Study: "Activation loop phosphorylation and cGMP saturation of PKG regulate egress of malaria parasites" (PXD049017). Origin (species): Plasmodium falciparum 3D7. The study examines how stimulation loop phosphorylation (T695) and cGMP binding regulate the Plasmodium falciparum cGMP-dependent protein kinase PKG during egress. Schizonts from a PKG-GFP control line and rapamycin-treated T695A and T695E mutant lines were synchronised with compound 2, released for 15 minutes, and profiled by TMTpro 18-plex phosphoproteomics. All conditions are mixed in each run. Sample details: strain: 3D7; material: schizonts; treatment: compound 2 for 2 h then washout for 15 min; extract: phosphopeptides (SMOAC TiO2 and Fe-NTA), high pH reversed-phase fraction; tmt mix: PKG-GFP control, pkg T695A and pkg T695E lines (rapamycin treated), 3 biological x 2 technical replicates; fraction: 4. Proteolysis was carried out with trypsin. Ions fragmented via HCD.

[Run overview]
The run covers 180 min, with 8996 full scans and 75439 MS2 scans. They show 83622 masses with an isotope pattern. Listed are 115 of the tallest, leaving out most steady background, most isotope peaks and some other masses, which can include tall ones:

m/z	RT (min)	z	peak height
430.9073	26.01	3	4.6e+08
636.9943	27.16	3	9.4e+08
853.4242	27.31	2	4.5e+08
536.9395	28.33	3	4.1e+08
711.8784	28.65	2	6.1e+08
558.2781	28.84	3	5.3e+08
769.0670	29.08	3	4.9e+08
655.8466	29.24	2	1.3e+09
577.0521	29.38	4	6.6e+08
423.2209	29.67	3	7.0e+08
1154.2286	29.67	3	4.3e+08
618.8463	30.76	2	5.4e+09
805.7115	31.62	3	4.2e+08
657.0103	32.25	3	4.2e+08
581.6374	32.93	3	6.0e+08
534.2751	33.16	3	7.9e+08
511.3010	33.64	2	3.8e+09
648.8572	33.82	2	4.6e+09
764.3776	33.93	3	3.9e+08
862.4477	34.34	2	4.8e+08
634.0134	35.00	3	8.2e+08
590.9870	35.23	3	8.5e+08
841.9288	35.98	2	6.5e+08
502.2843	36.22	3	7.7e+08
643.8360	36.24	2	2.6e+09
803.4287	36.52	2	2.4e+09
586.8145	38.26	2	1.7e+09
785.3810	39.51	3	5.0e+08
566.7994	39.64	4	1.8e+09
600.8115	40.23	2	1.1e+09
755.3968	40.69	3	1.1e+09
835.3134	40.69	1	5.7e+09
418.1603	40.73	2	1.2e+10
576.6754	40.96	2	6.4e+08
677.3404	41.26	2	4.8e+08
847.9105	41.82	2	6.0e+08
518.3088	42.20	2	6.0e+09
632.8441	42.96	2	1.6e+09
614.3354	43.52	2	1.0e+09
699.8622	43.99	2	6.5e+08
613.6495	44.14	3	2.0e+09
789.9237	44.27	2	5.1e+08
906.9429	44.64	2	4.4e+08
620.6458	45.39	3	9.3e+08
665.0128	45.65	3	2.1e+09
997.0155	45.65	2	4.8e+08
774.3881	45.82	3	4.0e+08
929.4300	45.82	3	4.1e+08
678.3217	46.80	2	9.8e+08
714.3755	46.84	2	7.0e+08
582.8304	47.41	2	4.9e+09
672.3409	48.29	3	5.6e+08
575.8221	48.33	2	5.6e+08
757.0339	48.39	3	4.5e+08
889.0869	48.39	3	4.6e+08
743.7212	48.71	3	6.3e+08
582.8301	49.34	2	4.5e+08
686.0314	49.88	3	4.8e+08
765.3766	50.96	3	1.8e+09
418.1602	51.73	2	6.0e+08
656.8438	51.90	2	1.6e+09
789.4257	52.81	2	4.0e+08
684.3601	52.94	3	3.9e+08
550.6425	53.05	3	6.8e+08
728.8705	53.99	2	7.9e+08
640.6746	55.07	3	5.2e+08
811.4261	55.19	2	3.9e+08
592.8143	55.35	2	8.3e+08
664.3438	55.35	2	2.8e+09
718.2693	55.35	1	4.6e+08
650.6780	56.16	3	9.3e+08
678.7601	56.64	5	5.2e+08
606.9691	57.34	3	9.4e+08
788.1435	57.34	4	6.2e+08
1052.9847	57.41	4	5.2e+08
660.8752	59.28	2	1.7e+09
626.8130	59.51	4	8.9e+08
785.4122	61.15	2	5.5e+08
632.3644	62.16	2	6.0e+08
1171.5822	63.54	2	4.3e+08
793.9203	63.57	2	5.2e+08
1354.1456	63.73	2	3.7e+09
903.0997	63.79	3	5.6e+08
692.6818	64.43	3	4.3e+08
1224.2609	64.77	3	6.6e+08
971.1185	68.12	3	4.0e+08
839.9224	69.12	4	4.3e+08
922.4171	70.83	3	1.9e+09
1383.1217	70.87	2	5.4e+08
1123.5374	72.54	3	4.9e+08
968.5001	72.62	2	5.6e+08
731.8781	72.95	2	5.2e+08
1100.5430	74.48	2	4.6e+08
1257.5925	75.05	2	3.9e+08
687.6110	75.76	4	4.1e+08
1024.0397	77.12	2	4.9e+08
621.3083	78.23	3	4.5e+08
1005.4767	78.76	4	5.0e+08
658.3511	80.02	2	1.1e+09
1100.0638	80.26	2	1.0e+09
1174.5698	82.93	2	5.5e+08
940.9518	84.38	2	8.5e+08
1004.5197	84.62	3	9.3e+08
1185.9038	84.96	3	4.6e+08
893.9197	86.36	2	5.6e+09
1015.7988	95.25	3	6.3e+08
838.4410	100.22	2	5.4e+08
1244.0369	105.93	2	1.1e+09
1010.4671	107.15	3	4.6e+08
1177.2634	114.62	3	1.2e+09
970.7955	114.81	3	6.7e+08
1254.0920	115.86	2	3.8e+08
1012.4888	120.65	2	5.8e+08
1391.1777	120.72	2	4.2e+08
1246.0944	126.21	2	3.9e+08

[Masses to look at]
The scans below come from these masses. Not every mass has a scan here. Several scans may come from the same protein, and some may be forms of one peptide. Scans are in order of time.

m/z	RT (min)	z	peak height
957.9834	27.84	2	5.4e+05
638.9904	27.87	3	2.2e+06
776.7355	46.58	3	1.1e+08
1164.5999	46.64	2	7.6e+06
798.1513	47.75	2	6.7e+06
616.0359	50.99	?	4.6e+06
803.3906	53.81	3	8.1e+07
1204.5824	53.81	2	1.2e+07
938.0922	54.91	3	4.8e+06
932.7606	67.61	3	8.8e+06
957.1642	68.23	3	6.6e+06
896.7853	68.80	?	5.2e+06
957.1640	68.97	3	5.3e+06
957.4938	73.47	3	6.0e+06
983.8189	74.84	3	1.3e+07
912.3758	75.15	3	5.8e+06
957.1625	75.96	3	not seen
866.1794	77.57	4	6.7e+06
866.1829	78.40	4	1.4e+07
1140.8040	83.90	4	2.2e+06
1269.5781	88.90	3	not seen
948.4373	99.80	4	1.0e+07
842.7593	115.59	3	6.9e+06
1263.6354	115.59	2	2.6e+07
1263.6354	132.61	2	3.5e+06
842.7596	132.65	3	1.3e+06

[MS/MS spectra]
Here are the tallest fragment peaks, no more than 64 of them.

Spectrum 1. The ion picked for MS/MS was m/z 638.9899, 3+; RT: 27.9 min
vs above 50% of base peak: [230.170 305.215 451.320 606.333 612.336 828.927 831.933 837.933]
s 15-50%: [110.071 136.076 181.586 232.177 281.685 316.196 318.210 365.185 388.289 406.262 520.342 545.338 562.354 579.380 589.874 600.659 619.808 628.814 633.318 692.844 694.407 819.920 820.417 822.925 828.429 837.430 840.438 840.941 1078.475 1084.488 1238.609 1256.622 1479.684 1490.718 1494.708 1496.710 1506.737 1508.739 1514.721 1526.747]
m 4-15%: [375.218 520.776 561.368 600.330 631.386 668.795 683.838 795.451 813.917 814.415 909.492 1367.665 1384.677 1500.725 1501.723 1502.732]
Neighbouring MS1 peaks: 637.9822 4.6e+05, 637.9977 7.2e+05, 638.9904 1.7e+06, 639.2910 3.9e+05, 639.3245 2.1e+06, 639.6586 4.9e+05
ID: [TMTpro]-TRS[Phospho]YNNTDQK[TMTpro]
Match probability: 99%
Could also be: nothing close
Protein: HECT-type E3 ubiquitin transferase (PF3D7_0704600, C0H4K6)
Peak identities: 606.333 precursor-H3PO4^3+; 451.320 y1; 305.215 whole tag; 579.380 y2; 619.808 b8-H3PO4^2+; 1238.609 b8-H3PO4; 316.196 b3-H3PO4^2+; 694.407 y3; 406.262 b1; 136.076 imm(Y); 281.685 b2^2+; 365.185 b3^2+; 545.338 b2-NH3; 633.318 precursor-NH3^3+; 795.451 y4; 631.386 b3-H3PO4; 668.795 b8^2+; 683.838 b9-H3PO4^2+; 561.368 y2-H2O; 909.492 y5

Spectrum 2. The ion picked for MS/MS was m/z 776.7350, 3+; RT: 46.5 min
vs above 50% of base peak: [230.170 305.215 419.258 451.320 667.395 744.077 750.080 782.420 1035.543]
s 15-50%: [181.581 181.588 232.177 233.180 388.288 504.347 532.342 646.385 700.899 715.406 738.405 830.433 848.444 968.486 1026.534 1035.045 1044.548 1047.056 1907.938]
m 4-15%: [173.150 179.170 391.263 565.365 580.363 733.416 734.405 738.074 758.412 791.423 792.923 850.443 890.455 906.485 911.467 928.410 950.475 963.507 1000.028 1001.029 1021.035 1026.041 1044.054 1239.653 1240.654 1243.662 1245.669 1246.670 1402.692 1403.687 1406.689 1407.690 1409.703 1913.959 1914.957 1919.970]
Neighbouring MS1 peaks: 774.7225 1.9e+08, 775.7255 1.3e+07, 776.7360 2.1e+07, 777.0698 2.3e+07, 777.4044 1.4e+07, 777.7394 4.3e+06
ID: [TMTpro]-NINS[Phospho]DK[TMTpro]GEDSEK[TMTpro]
Match probability: 99%
Could also be: nothing close
Protein: HECT-type E3 ubiquitin transferase (PF3D7_0704600, C0H4K6)
Peak identities: 744.077 precursor-H3PO4^3+; 419.258 b1; 667.395 y3; 305.215 whole tag; 451.320 y1; 782.420 y4; 830.433 b5-H3PO4; 700.899 y7^2+; 646.385 b3; 532.342 b2; 968.486 y6; 504.347 a2; 715.406 b4-H3PO4; 391.263 a1; 734.405 internal DK[TMTpro]GE; 580.363 y2; 792.923 y9-H3PO4^2+; 890.455 b11-H3PO4^2+; 906.485 y11-H3PO4^2+; 911.467 y5; 928.410 b5; 950.475 y6-H2O; 758.412 y8^2+

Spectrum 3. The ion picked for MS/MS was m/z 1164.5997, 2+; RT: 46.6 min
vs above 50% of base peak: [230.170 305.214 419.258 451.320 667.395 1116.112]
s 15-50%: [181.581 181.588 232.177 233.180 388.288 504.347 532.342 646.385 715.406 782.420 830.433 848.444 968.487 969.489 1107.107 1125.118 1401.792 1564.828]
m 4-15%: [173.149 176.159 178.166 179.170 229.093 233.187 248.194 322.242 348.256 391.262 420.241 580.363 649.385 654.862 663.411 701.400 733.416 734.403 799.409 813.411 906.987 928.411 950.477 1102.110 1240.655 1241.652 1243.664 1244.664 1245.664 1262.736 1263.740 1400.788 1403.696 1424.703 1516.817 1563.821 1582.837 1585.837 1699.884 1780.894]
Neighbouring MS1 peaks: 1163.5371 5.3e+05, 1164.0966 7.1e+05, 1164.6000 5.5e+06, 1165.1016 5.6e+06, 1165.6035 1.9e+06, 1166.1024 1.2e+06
Same neutral mass as scan 2, in a different charge state and at about the same time. The peaks in common include scan 2's b2, b3, b5, y1, y2, y3, y4 and y6.
ID: [TMTpro]-NINS[Phospho]DK[TMTpro]GEDSEK[TMTpro]
Match probability: 99%
Could also be: nothing close
Protein: HECT-type E3 ubiquitin transferase (PF3D7_0704600, C0H4K6)
Peak identities: 419.258 b1; 305.214 whole tag; 667.395 y3; 451.320 y1; 830.433 b5-H3PO4; 532.342 b2; 646.385 b3; 782.420 y4; 504.347 a2; 715.406 b4-H3PO4; 969.489 y6 iso1; 968.487 y6; 391.262 a1; 580.363 y2; 1400.788 y7; 734.403 internal DK[TMTpro]GE; 1563.821 b9-H3PO4; 1263.740 b6-H3PO4 iso1; 649.385 y3-H2O; 950.477 y6-H2O; 1262.736 b6-H3PO4; 928.411 b5

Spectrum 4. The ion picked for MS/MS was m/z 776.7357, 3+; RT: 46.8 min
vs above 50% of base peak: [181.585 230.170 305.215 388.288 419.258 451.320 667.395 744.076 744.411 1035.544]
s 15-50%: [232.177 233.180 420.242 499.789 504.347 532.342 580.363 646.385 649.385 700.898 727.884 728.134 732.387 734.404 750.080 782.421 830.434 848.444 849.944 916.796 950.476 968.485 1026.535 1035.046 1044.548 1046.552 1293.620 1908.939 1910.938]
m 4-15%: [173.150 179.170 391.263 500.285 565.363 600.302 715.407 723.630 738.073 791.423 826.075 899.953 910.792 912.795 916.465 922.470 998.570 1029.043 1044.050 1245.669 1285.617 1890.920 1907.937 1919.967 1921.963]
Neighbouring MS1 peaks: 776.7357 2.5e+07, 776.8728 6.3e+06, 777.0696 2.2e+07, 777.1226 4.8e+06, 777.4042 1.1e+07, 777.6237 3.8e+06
Same neutral mass as scan 3, in a different charge state and at about the same time. Recurring here: scan 3's b1, b2, b3, y1, y2, y3, y4 and y6.
ID: [TMTpro]-NINS[Phospho]DK[TMTpro]GEDSEK[TMTpro]
Match probability: 99%
Could also be: nothing close
Protein: HECT-type E3 ubiquitin transferase (PF3D7_0704600, C0H4K6)
Peak identities: 744.411 precursor-H3PO4^3+ iso1; 305.215 whole tag; 451.320 y1; 419.258 b1; 667.395 y3; 744.076 precursor-H3PO4^3+; 646.385 b3; 532.342 b2; 830.434 b5-H3PO4; 782.421 y4; 504.347 a2; 968.485 y6; 580.363 y2; 700.898 y7^2+; 849.944 y10-H3PO4^2+; 649.385 y3-H2O; 950.476 y6-H2O; 734.404 internal DK[TMTpro]GE; 391.263 a1; 715.407 b4-H3PO4

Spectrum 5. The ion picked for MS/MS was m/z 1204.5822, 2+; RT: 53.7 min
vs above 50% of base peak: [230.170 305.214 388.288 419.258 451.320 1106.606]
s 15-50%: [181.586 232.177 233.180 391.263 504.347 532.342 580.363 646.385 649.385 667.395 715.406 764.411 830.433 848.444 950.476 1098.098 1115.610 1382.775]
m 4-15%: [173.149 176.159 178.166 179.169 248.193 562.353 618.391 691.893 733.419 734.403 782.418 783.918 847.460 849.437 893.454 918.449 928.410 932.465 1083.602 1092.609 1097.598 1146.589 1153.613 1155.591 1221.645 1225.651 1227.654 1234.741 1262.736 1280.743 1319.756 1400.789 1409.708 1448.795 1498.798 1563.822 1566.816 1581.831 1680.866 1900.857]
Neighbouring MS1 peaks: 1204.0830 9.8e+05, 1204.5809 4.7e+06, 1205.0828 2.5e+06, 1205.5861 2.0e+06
Compared with scan 4, the neutral mass is about 79.96 Da heavier. Shared peaks include scan 4's b1, b2, b3, y1 and y2.
ID: [TMTpro]-NINS[Phospho]DK[TMTpro]GEDS[Phospho]EK[TMTpro]
Match probability: 99%
Could also be: nothing close
Protein: HECT-type E3 ubiquitin transferase (PF3D7_0704600, C0H4K6)
Peak identities: 419.258 b1; 305.214 whole tag; 451.320 y1; 830.433 b5-H3PO4; 649.385 y3-H3PO4; 646.385 b3; 532.342 b2; 580.363 y2; 950.476 y6-H3PO4; 504.347 a2; 1382.775 y7-H3PO4; 764.411 y4-H3PO4; 715.406 b4-H3PO4; 391.263 a1; 1563.822 b9-H3PO4; 782.418 b9-H3PO4^2+; 1262.736 b6-H3PO4; 734.403 internal DK[TMTpro]GE; 893.454 y5-H3PO4; 1448.795 b8-H3PO4; 562.353 y2-H2O; 691.893 y7-H3PO4^2+; 1319.756 b7-H3PO4; 618.391 a3; 1155.591 precursor-H3PO4^2+; 928.410 b5

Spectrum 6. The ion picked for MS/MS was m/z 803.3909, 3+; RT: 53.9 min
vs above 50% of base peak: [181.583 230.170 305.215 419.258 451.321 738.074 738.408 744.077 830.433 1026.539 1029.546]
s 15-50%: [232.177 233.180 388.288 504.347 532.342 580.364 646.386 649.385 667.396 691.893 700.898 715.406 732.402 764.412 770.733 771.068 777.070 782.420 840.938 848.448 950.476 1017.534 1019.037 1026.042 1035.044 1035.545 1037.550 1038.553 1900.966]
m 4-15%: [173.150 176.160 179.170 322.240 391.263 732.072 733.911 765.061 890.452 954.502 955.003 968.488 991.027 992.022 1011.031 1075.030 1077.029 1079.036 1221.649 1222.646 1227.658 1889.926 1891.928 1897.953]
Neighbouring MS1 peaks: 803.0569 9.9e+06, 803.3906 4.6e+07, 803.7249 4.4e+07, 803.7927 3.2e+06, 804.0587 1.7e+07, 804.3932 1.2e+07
The same neutral mass as scan 5, in a different charge state and at about the same time. The peaks in common include scan 5's b1, b2, b3, y1 and y2.
ID: [TMTpro]-NINS[Phospho]DK[TMTpro]GEDS[Phospho]EK[TMTpro]
Match probability: 99%
Could also be: nothing close
Protein: HECT-type E3 ubiquitin transferase (PF3D7_0704600, C0H4K6)
Peak identities: 419.258 b1; 305.215 whole tag; 451.321 y1; 830.433 b5-H3PO4; 771.068 precursor-H3PO4^3+ iso1; 532.342 b2; 649.385 y3-H3PO4; 691.893 y7-H3PO4^2+; 646.386 b3; 950.476 y6-H3PO4; 580.364 y2; 770.733 precursor-H3PO4^3+; 764.412 y4-H3PO4; 715.406 b4-H3PO4; 504.347 a2; 782.420 b9-H3PO4^2+; 391.263 a1; 1891.928 y11-H3PO4

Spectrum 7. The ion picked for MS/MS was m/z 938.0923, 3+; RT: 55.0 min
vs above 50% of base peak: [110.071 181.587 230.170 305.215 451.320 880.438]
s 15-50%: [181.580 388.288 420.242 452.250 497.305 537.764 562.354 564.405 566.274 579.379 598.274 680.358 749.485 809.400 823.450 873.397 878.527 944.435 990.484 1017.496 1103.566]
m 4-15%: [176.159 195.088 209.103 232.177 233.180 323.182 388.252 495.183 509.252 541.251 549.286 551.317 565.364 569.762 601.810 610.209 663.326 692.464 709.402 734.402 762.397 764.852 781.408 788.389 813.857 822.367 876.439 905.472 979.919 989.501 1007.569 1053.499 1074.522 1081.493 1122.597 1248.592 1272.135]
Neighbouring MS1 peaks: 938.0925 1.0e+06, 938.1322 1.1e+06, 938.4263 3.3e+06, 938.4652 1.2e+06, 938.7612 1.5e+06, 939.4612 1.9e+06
ID: [TMTpro]-M[Oxidation]YEEAHGGVS[Phospho]NDDEEGIQK[TMTpro]
Match probability: 99%
Could also be: nothing close
Protein: HECT-type E3 ubiquitin transferase (PF3D7_0704600, C0H4K6)
Peak identities: 451.320 y1; 110.071 imm(H); 305.215 whole tag; 880.438 b5-CH4SO; 579.379 y2; 749.485 y4; 809.400 b4-CH4SO; 944.435 b5; 562.354 y2-NH3; 873.397 b4; 680.358 b3-CH4SO; 452.250 b1; 1017.496 b6-CH4SO; 598.274 b8^2+; 878.527 y5; 1122.597 y7; 541.251 b6^2+; 1007.569 y6; 569.762 b7^2+; 1053.499 a6; 692.464 y3; 551.317 b2-CH4SO; 1074.522 b7-CH4SO; 1081.493 b6

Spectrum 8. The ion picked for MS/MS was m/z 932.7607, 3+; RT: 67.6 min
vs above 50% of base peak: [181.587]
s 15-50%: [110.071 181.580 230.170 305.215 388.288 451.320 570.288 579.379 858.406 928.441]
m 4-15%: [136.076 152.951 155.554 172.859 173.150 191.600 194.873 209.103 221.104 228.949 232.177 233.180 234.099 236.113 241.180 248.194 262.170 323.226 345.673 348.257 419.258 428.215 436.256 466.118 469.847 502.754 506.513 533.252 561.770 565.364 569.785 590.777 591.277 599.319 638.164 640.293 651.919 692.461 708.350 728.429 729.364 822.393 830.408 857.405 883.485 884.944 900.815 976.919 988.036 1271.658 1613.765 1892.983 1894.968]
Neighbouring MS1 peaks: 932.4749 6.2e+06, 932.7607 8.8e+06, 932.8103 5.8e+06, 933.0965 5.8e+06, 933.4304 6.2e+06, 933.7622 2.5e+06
Compared with scan 7, the neutral mass is about 15.99 Da lighter. Recurring here: that scan's y1, y2 and y3. Moved by the same mass, divided by the ion's charge: scan 7's b1 to 436.256, b4 to 857.405, b5 to 928.441, b6^2+ to 533.252, b7^2+ to 561.770.
ID: [TMTpro]-MYEEAHGGVS[Phospho]NDDEEGIQK[TMTpro]
Match probability: 99%
Could also be: nothing close
Protein: HECT-type E3 ubiquitin transferase (PF3D7_0704600, C0H4K6)
Peak identities: 110.071 imm(H); 451.320 y1; 305.215 whole tag; 928.441 b5; 579.379 y2; 857.405 b4; 136.076 imm(Y); 436.256 b1; 561.770 b7^2+; 533.252 b6^2+; 692.461 y3; 599.319 b2; 428.215 internal EGIQ

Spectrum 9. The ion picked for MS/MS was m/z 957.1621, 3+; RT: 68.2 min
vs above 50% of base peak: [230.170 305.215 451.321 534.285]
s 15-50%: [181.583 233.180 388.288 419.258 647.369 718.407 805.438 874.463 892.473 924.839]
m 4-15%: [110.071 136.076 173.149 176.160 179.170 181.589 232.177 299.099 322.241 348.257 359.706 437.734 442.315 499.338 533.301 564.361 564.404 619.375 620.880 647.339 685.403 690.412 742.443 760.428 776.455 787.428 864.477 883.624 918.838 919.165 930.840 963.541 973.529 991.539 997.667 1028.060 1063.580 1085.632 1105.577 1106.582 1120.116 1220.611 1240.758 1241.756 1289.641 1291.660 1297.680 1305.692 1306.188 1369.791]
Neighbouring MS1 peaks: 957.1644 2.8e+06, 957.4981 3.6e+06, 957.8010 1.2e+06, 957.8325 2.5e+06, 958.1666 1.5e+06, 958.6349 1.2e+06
ID: [TMTpro]-NDLASSVNDS[Phospho]IENENK[TMTpro]K[TMTpro]
Match probability: 99%
Could also be: nothing close
Protein: Tripartite motif protein, putative (PF3D7_1307900, Q8IEN6)
Peak identities: 534.285 b2; 451.321 y1; 305.215 whole tag; 718.407 b4; 647.369 b3; 874.463 b6-H2O; 419.258 b1; 892.473 b6; 805.438 b5; 973.529 b7-H2O; 991.539 b7; 1220.611 b9; 997.667 y3; 1289.641 b10-H3PO4; 620.880 y5^2+; 883.624 y2; 776.455 y8-H3PO4^2+; 1106.582 b8 iso1; 1105.577 b8; 1241.756 y5 iso1; 685.403 y6^2+; 787.428 b5-H2O; 499.338 y3^2+; 619.375 a3; 1240.758 y5; 1369.791 y6; 442.315 y2^2+; 690.412 a4; 864.477 a6; 963.541 a7

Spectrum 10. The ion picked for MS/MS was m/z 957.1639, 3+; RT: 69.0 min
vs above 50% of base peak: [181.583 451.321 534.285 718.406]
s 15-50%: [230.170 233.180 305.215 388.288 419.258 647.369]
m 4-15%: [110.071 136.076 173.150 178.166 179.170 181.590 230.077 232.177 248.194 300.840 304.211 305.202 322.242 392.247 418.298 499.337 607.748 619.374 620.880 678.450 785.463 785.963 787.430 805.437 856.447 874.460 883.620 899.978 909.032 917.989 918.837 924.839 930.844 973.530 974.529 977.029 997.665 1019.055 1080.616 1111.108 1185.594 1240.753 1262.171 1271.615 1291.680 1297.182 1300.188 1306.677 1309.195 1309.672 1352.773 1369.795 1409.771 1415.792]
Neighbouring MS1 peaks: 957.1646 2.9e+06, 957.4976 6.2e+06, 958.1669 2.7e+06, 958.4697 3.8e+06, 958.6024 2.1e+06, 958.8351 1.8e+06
Same precursor as scan 9. A modification may sit on another residue here, which would move the fragments between the two sites. Recurring here: that scan's b5, y1, y2, y3, y3^2+, y5, y5^2+ and y6.
ID: [TMTpro]-NDLASS[Phospho]VNDSIENENK[TMTpro]K[TMTpro]
Match probability: 90%
Could also be: [TMTpro]-NDLASSVNDS[Phospho]IENENK[TMTpro]K[TMTpro] (5%)
The fragments leave the site open.
Protein: Tripartite motif protein, putative (PF3D7_1307900, Q8IEN6)
Peak identities, taking the likeliest candidate: 534.285 b2; 451.321 y1; 718.406 b4; 647.369 b3; 305.215 whole tag; 419.258 b1; 874.460 b6-H3PO4; 883.620 y2; 620.880 y5^2+; 997.665 y3; 805.437 b5; 1369.795 y6; 974.529 b7-H3PO4 iso1; 1240.753 y5; 230.077 internal ND; 973.530 b7-H3PO4; 785.963 y8^2+ iso1; 499.337 y3^2+; 619.374 a3; 787.430 b5-H2O; 1352.773 y6-NH3; 785.463 y8^2+

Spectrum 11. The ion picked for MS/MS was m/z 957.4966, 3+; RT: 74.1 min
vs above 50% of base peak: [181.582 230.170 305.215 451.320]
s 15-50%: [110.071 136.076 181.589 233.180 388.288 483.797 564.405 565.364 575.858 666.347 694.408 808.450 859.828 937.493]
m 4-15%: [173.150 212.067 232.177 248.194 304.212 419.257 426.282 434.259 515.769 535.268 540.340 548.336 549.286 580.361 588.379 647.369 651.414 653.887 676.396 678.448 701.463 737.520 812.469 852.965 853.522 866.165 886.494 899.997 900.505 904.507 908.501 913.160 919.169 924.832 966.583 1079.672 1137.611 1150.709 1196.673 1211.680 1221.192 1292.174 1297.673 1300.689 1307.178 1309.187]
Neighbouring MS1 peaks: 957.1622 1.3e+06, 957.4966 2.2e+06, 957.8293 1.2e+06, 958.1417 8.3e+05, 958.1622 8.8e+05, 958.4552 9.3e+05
ID: [TMTpro]-K[TMTpro]NDLASS[Phospho]VNDSIENENK[TMTpro] picked at isotope +1
Match probability: 60%
Could also be: [TMTpro]-K[TMTpro]NDLAS[Phospho]SVNDSIENENK[TMTpro] picked at isotope +1 (35%)
The fragments leave the site open.
Protein: Tripartite motif protein, putative (PF3D7_1307900, Q8IEN6)
Peak identities, taking the likeliest candidate: 451.320 y1; 305.215 whole tag; 565.364 y2; 483.797 b3^2+; 575.858 b5^2+; 694.408 y3; 937.493 y5; 808.450 y4; 540.340 b4^2+; 653.887 b7-H3PO4^2+; 966.583 b3; 676.396 y3-H2O; 1150.709 b5; 1079.672 b4; 737.520 b1; 548.336 y2-NH3; 1137.611 y7; 426.282 b2^2+

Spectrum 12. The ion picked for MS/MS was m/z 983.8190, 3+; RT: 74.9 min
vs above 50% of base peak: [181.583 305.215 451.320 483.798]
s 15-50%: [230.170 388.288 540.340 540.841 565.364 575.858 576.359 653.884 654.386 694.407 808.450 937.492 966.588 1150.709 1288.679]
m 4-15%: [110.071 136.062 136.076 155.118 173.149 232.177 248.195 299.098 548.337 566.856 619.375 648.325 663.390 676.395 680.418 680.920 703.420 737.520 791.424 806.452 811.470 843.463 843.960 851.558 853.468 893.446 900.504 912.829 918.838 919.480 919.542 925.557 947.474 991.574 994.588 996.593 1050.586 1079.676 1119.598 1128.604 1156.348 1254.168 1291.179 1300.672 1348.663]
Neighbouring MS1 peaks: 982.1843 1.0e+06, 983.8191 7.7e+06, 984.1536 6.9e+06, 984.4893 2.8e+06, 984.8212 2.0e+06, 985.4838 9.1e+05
ID: [TMTpro]-K[TMTpro]NDLASS[Phospho]VNDS[Phospho]IENENK[TMTpro]
Match probability: 95%
Could also be: nothing close
Protein: Tripartite motif protein, putative (PF3D7_1307900, Q8IEN6)
Peak identities: 451.320 y1; 483.798 b3^2+; 305.215 whole tag; 565.364 y2; 808.450 y4; 576.359 b5^2+ iso1; 575.858 b5^2+; 937.492 y5; 654.386 b7-H3PO4^2+ iso1; 694.407 y3; 1150.709 b5; 966.588 b3; 540.841 b4^2+ iso1; 653.884 b7-H3PO4^2+; 540.340 b4^2+; 619.375 b6^2+; 676.395 y3-H2O; 919.480 y5-H2O; 548.337 y2-NH3; 851.558 b2; 1079.676 b4; 1119.598 y7-H3PO4; 737.520 b1; 1348.663 y9-H3PO4; 1050.586 y6; 703.420 b8-H3PO4^2+; 791.424 y4-NH3; 566.856 b5-H2O^2+

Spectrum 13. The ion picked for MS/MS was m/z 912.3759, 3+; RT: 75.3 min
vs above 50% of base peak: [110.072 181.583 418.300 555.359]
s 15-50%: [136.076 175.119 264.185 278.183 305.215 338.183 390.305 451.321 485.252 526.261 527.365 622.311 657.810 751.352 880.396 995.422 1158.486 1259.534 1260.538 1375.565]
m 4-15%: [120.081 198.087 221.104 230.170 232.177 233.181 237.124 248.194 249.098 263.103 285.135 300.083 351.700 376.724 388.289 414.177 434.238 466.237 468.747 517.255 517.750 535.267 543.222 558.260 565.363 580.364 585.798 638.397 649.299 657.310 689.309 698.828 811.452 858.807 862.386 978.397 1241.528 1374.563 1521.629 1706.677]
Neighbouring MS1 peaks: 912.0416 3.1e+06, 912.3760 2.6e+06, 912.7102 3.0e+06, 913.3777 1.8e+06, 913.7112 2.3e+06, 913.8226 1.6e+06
ID: [TMTpro]-LHM[Oxidation]NDS[Phospho]DFDTYDEEHFYR picked at isotope +1
Match probability: 99%
Could also be: nothing close
Protein: Tripartite motif protein, putative (PF3D7_1307900, Q8IEN6)
Peak identities: 418.300 b1; 110.072 imm(H); 555.359 b2; 880.396 y6; 390.305 a1; 622.311 y4; 485.252 y3; 527.365 a2; 995.422 y7; 1158.486 y8; 1260.538 y9 iso1; 305.215 whole tag; 278.183 b2^2+; 175.119 y1; 136.076 imm(Y); 751.352 y5; 1259.534 y9; 1375.565 y10 iso1; 338.183 y2; 558.260 b7-H3PO4^2+; 120.081 imm(F); 466.237 b5^2+; 1374.563 y10; 638.397 b3-CH4SO; 862.386 y6-H2O; 978.397 y7-NH3; 1521.629 y11; 414.177 internal EHF; 543.222 internal EEHF; 351.700 b3^2+; 689.309 b9-H3PO4^2+; 1241.528 y9-H2O; 263.103 internal DF; 285.135 internal HF

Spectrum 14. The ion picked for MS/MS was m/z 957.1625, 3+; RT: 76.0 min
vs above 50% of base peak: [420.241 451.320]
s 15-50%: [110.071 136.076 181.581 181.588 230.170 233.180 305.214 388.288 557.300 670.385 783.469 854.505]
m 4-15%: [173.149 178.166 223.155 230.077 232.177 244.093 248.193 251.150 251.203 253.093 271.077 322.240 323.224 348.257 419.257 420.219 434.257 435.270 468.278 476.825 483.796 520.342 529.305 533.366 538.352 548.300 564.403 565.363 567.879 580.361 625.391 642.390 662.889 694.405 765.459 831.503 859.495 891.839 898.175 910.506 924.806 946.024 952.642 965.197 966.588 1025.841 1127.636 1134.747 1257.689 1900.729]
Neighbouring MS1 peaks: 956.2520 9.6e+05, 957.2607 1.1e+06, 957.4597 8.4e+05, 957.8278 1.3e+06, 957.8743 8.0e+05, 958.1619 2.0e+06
Against scan 12, this peptide measures about 79.97 Da lighter. Recurring here: that scan's b3, b3^2+, y1, y2 and y3.
ID: [TMTpro]-K[TMTpro]NDLASSVNDS[Phospho]IENENK[TMTpro]
Match probability: 75%
Could also be: [TMTpro]-K[TMTpro]NDLASS[Phospho]VNDSIENENK[TMTpro] (5%); [TMTpro]-K[TMTpro]NDLAS[Phospho]SVNDSIENENK[TMTpro] (5%)
The fragments leave the site open.
Protein: Tripartite motif protein, putative (PF3D7_1307900, Q8IEN6)
Peak identities, taking the likeliest candidate: 451.320 y1; 305.214 whole tag; 565.363 y2; 483.796 b3^2+; 662.889 b7^2+; 694.405 y3; 966.588 b3

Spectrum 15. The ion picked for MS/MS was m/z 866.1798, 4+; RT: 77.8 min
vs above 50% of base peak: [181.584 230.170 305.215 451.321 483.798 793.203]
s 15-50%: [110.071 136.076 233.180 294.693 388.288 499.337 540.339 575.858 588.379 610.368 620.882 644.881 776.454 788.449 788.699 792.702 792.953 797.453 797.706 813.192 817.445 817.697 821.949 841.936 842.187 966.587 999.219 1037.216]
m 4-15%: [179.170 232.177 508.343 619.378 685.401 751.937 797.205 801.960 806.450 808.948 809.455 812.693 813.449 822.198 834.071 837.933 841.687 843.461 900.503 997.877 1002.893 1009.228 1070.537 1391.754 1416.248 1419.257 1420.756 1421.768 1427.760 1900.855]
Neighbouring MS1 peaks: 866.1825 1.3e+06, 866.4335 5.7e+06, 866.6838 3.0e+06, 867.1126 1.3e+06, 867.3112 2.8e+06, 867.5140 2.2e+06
Relative to scan 12, this peptide measures about 512.25 Da heavier. The peaks in common include scan 12's b3, b3^2+, b4^2+, b5^2+ and y1.
ID: [TMTpro]-K[TMTpro]NDLAS[Phospho]S[Phospho]VNDS[Phospho]IENENK[TMTpro]K[TMTpro]
Match probability: 95%
Could also be: nothing close
Protein: Tripartite motif protein, putative (PF3D7_1307900, Q8IEN6)
Peak identities: 451.321 y1; 483.798 b3^2+; 305.215 whole tag; 575.858 b5^2+; 841.936 precursor-H3PO4^4+ iso1; 966.587 b3; 540.339 b4^2+; 610.368 b6-H3PO4^2+; 776.454 y8-H3PO4^2+; 620.882 y5^2+; 499.337 y3^2+; 842.187 precursor-H3PO4^4+ iso2; 685.401 y6^2+; 841.687 precursor-H3PO4^4+

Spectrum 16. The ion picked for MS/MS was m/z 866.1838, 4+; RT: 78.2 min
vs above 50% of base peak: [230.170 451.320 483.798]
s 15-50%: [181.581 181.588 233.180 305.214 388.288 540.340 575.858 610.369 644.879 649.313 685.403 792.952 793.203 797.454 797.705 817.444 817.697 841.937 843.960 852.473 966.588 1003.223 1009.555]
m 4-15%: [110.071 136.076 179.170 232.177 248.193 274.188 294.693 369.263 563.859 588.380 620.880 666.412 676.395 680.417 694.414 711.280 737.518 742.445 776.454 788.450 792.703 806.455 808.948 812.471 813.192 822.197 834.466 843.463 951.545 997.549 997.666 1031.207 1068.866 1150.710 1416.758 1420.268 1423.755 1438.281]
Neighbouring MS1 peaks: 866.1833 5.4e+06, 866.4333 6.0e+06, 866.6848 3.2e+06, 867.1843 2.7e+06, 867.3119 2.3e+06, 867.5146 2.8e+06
The same precursor as scan 15 and at about the same time. Recurring here: that scan's b3, b3^2+, b4^2+, b5^2+, y1, y5^2+ and y6^2+.
ID: [TMTpro]-K[TMTpro]NDLAS[Phospho]S[Phospho]VNDS[Phospho]IENENK[TMTpro]K[TMTpro]
Match probability: 98%
Could also be: nothing close
Protein: Tripartite motif protein, putative (PF3D7_1307900, Q8IEN6)
Peak identities: 483.798 b3^2+; 451.320 y1; 305.214 whole tag; 540.340 b4^2+; 575.858 b5^2+; 685.403 y6^2+; 966.588 b3; 610.369 b6-H3PO4^2+; 563.859 y4^2+; 776.454 y8-H3PO4^2+; 1150.710 b5; 369.263 b1^2+; 620.880 y5^2+; 997.666 y3; 676.395 y6-H2O^2+; 737.518 b1

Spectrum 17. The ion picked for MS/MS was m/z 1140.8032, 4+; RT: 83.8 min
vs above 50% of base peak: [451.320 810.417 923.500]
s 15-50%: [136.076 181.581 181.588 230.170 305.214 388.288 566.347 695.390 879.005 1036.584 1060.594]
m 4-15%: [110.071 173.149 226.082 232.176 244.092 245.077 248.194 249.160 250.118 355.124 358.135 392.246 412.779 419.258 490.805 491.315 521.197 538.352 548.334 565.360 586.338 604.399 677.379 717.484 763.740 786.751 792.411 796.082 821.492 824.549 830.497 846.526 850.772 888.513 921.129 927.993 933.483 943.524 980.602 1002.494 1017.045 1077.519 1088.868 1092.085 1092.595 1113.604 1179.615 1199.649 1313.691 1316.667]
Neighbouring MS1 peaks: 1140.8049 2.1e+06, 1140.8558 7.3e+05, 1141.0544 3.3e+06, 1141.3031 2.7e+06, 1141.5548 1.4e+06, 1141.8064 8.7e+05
ID: [TMTpro]-SK[TMTpro]SS[Phospho]NK[TMTpro]DDEM[Oxidation]QQC[Carbamidomethyl]VTEQNENYILDEDK[TMTpro]
Match probability: 55%
Could also be: [TMTpro]-SK[TMTpro]S[Phospho]SNK[TMTpro]DDEM[Oxidation]QQC[Carbamidomethyl]VTEQNENYILDEDK[TMTpro] (45%)
The fragments leave the site open.
Protein: HECT-type E3 ubiquitin transferase (PF3D7_0704600, C0H4K6)
Peak identities, taking the likeliest candidate: 451.320 y1; 923.500 y5; 810.417 y4; 695.390 y3; 566.347 y2; 305.214 whole tag; 1036.584 y6; 136.076 imm(Y); 879.005 b8-H3PO4^2+; 392.246 b1; 1199.649 y7; 677.379 y3-H2O; 226.082 internal NE-H2O; 244.092 internal NE; 821.492 b7-H3PO4^2+; 824.549 b2; 943.524 b9-H3PO4^2+; 927.993 b8^2+; 358.135 internal NEN; 980.602 b4-H3PO4; 490.805 b4-H3PO4^2+; 1313.691 y8; 521.197 internal NENY; 412.779 b2^2+; 792.411 y4-H2O; 1017.045 b10-H3PO4^2+; 548.334 y2-H2O; 245.077 internal DE

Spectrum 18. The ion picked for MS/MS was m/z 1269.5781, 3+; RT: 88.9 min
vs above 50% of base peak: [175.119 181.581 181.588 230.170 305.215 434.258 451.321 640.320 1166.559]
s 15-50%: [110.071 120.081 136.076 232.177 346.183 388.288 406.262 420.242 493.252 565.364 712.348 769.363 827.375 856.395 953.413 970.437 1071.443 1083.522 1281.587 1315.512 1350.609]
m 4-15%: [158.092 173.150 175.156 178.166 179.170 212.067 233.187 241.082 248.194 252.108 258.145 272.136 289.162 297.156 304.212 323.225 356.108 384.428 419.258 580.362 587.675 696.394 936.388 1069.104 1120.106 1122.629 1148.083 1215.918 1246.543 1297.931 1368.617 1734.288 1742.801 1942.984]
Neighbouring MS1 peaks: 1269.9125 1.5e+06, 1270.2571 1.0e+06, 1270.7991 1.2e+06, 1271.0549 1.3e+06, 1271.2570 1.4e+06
ID: [TMTpro]-EYDDEDEDK[TMTpro]K[TMTpro]DS[Phospho]DM[Oxidation]LNSEFFGNR
Match probability: 99%
Could also be: nothing close
Protein: HECT-type E3 ubiquitin transferase (PF3D7_0704600, C0H4K6)
Peak identities: 1166.559 y10-CH4SO; 305.215 whole tag; 640.320 y5; 175.119 y1; 434.258 b1; 712.348 b3; 827.375 b4; 346.183 y3; 856.395 y7; 406.262 a1; 1071.443 b6; 970.437 y8; 1083.522 y9; 493.252 y4; 120.081 imm(F); 1281.587 y11-CH4SO; 769.363 y6; 953.413 y8-NH3; 1315.512 b8; 136.076 imm(Y); 158.092 y1-NH3; 1148.083 b11^2+; 289.162 y2; 272.136 y2-NH3

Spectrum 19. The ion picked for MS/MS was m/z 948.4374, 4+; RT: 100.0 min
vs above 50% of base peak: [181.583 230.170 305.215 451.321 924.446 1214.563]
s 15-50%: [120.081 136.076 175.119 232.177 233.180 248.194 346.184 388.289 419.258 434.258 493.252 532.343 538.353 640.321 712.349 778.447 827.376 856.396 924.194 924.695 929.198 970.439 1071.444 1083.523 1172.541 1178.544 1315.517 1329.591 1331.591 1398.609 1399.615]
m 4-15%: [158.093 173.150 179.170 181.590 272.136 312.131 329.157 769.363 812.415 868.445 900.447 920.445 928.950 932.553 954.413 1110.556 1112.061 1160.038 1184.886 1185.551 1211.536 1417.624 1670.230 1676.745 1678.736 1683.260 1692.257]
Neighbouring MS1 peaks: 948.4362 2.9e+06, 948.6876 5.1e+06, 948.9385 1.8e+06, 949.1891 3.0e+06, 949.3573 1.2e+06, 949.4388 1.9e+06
Compared with scan 18, this peptide measures about 15.99 Da lighter. The peaks in common include that scan's y1, y3, y4, y5, y6, y7, y8 and y9.
ID: [TMTpro]-EYDDEDEDK[TMTpro]K[TMTpro]DS[Phospho]DMLNSEFFGNR
Match probability: 99%
Could also be: nothing close
Protein: HECT-type E3 ubiquitin transferase (PF3D7_0704600, C0H4K6)
Peak identities: 1214.563 y10; 305.215 whole tag; 175.119 y1; 640.321 y5; 434.258 b1; 1071.444 b6; 120.081 imm(F); 712.349 b3; 856.396 y7; 970.439 y8; 1083.523 y9; 493.252 y4; 827.376 b4; 1399.615 y12-H3PO4 iso1; 136.076 imm(Y); 1315.517 b8; 346.184 y3; 1398.609 y12-H3PO4; 1329.591 y11; 769.363 y6; 272.136 y2-NH3; 329.157 y3-NH3; 158.093 y1-NH3; 1670.230 y22-H2O^2+

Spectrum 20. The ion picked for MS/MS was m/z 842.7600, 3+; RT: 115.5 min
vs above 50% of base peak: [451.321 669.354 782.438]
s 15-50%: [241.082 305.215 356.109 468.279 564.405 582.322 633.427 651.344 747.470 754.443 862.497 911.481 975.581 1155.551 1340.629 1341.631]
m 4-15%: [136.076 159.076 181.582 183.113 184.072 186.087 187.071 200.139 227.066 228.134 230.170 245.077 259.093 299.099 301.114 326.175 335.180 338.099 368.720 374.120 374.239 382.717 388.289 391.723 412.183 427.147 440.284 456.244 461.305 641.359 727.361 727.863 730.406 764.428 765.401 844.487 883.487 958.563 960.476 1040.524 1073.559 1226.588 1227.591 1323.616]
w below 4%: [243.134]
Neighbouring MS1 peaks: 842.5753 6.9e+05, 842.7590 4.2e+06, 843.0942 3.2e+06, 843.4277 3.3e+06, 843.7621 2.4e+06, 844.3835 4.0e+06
ID: [TMTpro]-YNSIEEDANILDNS[Phospho]LK[TMTpro]
Match probability: 99%
Could also be: nothing close
Protein: Tripartite motif protein, putative (PF3D7_1307900, Q8IEN6)
Peak identities: 451.321 y1; 669.354 b3; 782.438 b4; 911.481 b5; 564.405 y2; 582.322 b2; 356.109 internal EED-H2O; 651.344 b3-H2O; 1155.551 b7; 633.427 y3-H3PO4; 1341.631 b9 iso1; 747.470 y4-H3PO4; 975.581 y6-H3PO4; 862.497 y5-H3PO4; 468.279 b1; 1340.629 b9; 305.215 whole tag; 241.082 internal EE-H2O; 754.443 a4; 1040.524 b6; 374.120 internal EED; 456.244 internal NILD; 1227.591 b8 iso1; 1226.588 b8; 764.428 b4-H2O; 259.093 internal EE; 200.139 internal NI-CO; 186.087 internal AN; 245.077 internal ED; 301.114 internal DAN; 641.359 a3; 440.284 a1; 374.239 y4-H3PO4^2+; 187.071 internal DA; 228.134 internal NI; 960.476 y5; 883.487 a5; 159.076 internal DA-CO; 1073.559 y6; 227.066 internal ED-H2O; 1323.616 b9-NH3; 136.076 imm(Y); 243.134 internal IE

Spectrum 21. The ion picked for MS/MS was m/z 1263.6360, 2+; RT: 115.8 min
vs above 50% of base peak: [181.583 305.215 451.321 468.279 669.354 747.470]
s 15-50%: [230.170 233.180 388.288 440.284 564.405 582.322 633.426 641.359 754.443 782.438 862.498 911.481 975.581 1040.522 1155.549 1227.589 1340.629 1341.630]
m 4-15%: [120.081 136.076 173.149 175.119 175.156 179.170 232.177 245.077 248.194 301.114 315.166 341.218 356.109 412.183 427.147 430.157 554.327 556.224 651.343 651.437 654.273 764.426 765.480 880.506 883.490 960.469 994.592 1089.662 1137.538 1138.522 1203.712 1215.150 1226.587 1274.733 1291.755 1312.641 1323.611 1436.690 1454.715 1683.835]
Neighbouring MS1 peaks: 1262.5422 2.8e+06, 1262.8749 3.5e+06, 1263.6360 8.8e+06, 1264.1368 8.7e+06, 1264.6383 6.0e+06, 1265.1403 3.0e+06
Same neutral mass as scan 20, in a different charge state and at about the same time. Recurring here: that scan's b5, b6, b7, b8, b9, y1, y2 and y5.
ID: [TMTpro]-YNSIEEDANILDNS[Phospho]LK[TMTpro]
Match probability: 99%
Could also be: nothing close
Protein: Tripartite motif protein, putative (PF3D7_1307900, Q8IEN6)
Peak identities: 451.321 y1; 669.354 b3; 468.279 b1; 305.215 whole tag; 747.470 y4-H3PO4; 582.322 b2; 1155.549 b7; 633.426 y3-H3PO4; 782.438 b4; 440.284 a1; 564.405 y2; 1341.630 b9 iso1; 911.481 b5; 1340.629 b9; 641.359 a3; 975.581 y6-H3PO4; 862.498 y5-H3PO4; 754.443 a4; 1040.522 b6; 1227.589 b8 iso1; 651.343 b3-H2O; 1226.587 b8; 136.076 imm(Y); 1323.611 b9-NH3; 554.327 a2; 764.426 b4-H2O; 301.114 internal DAN; 1138.522 b7-NH3; 1312.641 a9; 883.490 a5; 341.218 internal NIL; 960.469 y5; 430.157 internal EDAN; 1436.690 b10-NH3; 315.166 internal NSI; 245.077 internal ED; 1137.538 b7-H2O

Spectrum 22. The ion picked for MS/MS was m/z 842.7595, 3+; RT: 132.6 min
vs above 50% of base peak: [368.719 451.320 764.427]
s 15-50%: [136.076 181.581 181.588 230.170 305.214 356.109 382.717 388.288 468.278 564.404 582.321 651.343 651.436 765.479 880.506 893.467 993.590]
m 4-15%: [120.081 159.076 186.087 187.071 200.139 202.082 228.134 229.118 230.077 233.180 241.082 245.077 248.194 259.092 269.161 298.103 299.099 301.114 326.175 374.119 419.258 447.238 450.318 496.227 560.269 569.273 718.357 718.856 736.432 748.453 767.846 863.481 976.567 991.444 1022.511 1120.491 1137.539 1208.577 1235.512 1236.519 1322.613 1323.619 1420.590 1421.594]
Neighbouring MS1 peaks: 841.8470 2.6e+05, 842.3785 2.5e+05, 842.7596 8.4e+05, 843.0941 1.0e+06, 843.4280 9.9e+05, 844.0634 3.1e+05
The same neutral mass as scan 21, at another charge, but 17 min later. A modification may sit on another residue here, which would move the fragments between the two sites. Shared peaks include that scan's b1, b2, y1 and y2.
ID: [TMTpro]-YNS[Phospho]IEEDANILDNSLK[TMTpro]
Match probability: 99%
Could also be: nothing close
Protein: Tripartite motif protein, putative (PF3D7_1307900, Q8IEN6)
Peak identities: 451.320 y1; 764.427 b4-H3PO4; 564.404 y2; 651.343 b3-H3PO4; 880.506 y5; 305.214 whole tag; 468.278 b1; 582.321 b2; 993.590 y6; 651.436 y3; 893.467 b5-H3PO4; 765.479 y4; 136.076 imm(Y); 356.109 internal EED-H2O; 1323.619 b9-H3PO4 iso1; 991.444 b5; 1137.539 b7-H3PO4; 200.139 internal NI-CO; 863.481 y5-NH3; 1322.613 b9-H3PO4; 241.082 internal EE-H2O; 301.114 internal DAN; 374.119 internal EED; 186.087 internal AN; 1022.511 b6-H3PO4; 187.071 internal DA; 245.077 internal ED; 259.092 internal EE; 1421.594 b9 iso1; 1236.519 b7 iso1; 748.453 y4-NH3; 1208.577 b8-H3PO4; 228.134 internal NI; 1120.491 b6; 1420.590 b9; 976.567 y6-NH3; 230.077 internal DN; 229.118 internal LD; 202.082 internal NS; 1235.512 b7; 159.076 internal DA-CO

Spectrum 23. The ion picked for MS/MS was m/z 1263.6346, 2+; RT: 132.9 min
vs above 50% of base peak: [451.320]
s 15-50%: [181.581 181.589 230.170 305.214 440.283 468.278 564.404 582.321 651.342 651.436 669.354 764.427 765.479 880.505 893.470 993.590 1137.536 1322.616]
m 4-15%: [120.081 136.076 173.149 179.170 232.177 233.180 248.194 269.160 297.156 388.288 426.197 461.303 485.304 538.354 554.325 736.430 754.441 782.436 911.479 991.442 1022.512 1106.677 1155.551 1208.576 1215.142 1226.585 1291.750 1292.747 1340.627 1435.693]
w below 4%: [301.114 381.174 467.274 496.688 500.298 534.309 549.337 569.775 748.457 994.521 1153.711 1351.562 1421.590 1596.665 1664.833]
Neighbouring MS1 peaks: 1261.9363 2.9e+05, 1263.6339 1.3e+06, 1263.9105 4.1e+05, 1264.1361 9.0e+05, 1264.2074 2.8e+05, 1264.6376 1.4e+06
Same neutral mass as scan 22, at another charge and at about the same time. Shared peaks include that scan's b2, b5, y1, y2, y3, y4, y5 and y6.
ID: [TMTpro]-YNS[Phospho]IEEDANILDNSLK[TMTpro]
Match probability: 99%
Could also be: nothing close
Protein: Tripartite motif protein, putative (PF3D7_1307900, Q8IEN6)
Peak identities: 451.320 y1; 651.342 b3-H3PO4; 468.278 b1; 305.214 whole tag; 765.479 y4; 582.321 b2; 564.404 y2; 764.427 b4-H3PO4; 1137.536 b7-H3PO4; 880.505 y5; 440.283 a1; 651.436 y3; 1322.616 b9-H3PO4; 993.590 y6; 893.470 b5-H3PO4; 136.076 imm(Y); 1022.512 b6-H3PO4; 554.325 a2; 1435.693 b10-H3PO4; 1292.747 y9 iso1; 1208.576 b8-H3PO4; 1291.750 y9; 1106.677 y7; 991.442 b5; 748.457 y4-NH3; 301.114 internal DAN

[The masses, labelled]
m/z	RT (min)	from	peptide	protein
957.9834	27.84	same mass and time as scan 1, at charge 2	[TMTpro]-TRS[Phospho]YNNTDQK[TMTpro]	HECT-type E3 ubiquitin transferase (C0H4K6)
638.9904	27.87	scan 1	[TMTpro]-TRS[Phospho]YNNTDQK[TMTpro]	HECT-type E3 ubiquitin transferase (C0H4K6)
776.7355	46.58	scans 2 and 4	[TMTpro]-NINS[Phospho]DK[TMTpro]GEDSEK[TMTpro]	HECT-type E3 ubiquitin transferase (C0H4K6)
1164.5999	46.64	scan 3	[TMTpro]-NINS[Phospho]DK[TMTpro]GEDSEK[TMTpro]	HECT-type E3 ubiquitin transferase (C0H4K6)
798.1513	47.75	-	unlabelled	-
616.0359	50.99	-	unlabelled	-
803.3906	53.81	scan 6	[TMTpro]-NINS[Phospho]DK[TMTpro]GEDS[Phospho]EK[TMTpro]	HECT-type E3 ubiquitin transferase (C0H4K6)
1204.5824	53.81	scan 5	[TMTpro]-NINS[Phospho]DK[TMTpro]GEDS[Phospho]EK[TMTpro]	HECT-type E3 ubiquitin transferase (C0H4K6)
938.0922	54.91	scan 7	[TMTpro]-M[Oxidation]YEEAHGGVS[Phospho]NDDEEGIQK[TMTpro]	HECT-type E3 ubiquitin transferase (C0H4K6)
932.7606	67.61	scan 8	[TMTpro]-MYEEAHGGVS[Phospho]NDDEEGIQK[TMTpro]	HECT-type E3 ubiquitin transferase (C0H4K6)
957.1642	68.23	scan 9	[TMTpro]-NDLASSVNDS[Phospho]IENENK[TMTpro]K[TMTpro]	Tripartite motif protein, putative (Q8IEN6)
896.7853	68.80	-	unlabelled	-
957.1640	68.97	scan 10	[TMTpro]-NDLASS[Phospho]VNDSIENENK[TMTpro]K[TMTpro] (site uncertain)	Tripartite motif protein, putative (Q8IEN6)
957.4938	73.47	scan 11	[TMTpro]-K[TMTpro]NDLASS[Phospho]VNDSIENENK[TMTpro] picked at isotope +1 (site uncertain)	Tripartite motif protein, putative (Q8IEN6)
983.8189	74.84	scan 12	[TMTpro]-K[TMTpro]NDLASS[Phospho]VNDS[Phospho]IENENK[TMTpro]	Tripartite motif protein, putative (Q8IEN6)
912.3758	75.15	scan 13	[TMTpro]-LHM[Oxidation]NDS[Phospho]DFDTYDEEHFYR picked at isotope +1	Tripartite motif protein, putative (Q8IEN6)
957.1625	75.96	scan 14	[TMTpro]-K[TMTpro]NDLASSVNDS[Phospho]IENENK[TMTpro] (site uncertain)	Tripartite motif protein, putative (Q8IEN6)
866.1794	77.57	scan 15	[TMTpro]-K[TMTpro]NDLAS[Phospho]S[Phospho]VNDS[Phospho]IENENK[TMTpro]K[TMTpro]	Tripartite motif protein, putative (Q8IEN6)
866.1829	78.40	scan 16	[TMTpro]-K[TMTpro]NDLAS[Phospho]S[Phospho]VNDS[Phospho]IENENK[TMTpro]K[TMTpro]	Tripartite motif protein, putative (Q8IEN6)
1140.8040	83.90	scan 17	[TMTpro]-SK[TMTpro]SS[Phospho]NK[TMTpro]DDEM[Oxidation]QQC[Carbamidomethyl]VTEQNENYILDEDK[TMTpro] (site uncertain)	HECT-type E3 ubiquitin transferase (C0H4K6)
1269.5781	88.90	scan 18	[TMTpro]-EYDDEDEDK[TMTpro]K[TMTpro]DS[Phospho]DM[Oxidation]LNSEFFGNR	HECT-type E3 ubiquitin transferase (C0H4K6)
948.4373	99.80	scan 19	[TMTpro]-EYDDEDEDK[TMTpro]K[TMTpro]DS[Phospho]DMLNSEFFGNR	HECT-type E3 ubiquitin transferase (C0H4K6)
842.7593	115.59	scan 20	[TMTpro]-YNSIEEDANILDNS[Phospho]LK[TMTpro]	Tripartite motif protein, putative (Q8IEN6)
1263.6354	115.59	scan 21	[TMTpro]-YNSIEEDANILDNS[Phospho]LK[TMTpro]	Tripartite motif protein, putative (Q8IEN6)
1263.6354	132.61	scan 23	[TMTpro]-YNS[Phospho]IEEDANILDNSLK[TMTpro]	Tripartite motif protein, putative (Q8IEN6)
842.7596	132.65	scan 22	[TMTpro]-YNS[Phospho]IEEDANILDNSLK[TMTpro]	Tripartite motif protein, putative (Q8IEN6)

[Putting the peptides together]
- Scans 1, 2, 3, 4, 5, 6, 7, 8, 17, 18 and 19: 5 peptides of HECT-type E3 ubiquitin transferase (PF3D7_0704600, C0H4K6). These scans cover residues 3117-3139, 3281-3290, 3303-3321, 3332-3343 and 3458-3484 of its 3893 residues.
- Scans 9, 10, 11, 12, 13, 14, 15, 16, 20, 21, 22 and 23: 5 peptides of Tripartite motif protein, putative (PF3D7_1307900, Q8IEN6). These scans cover residues 34-51, 210-225 and 406-423 of its 886 residues.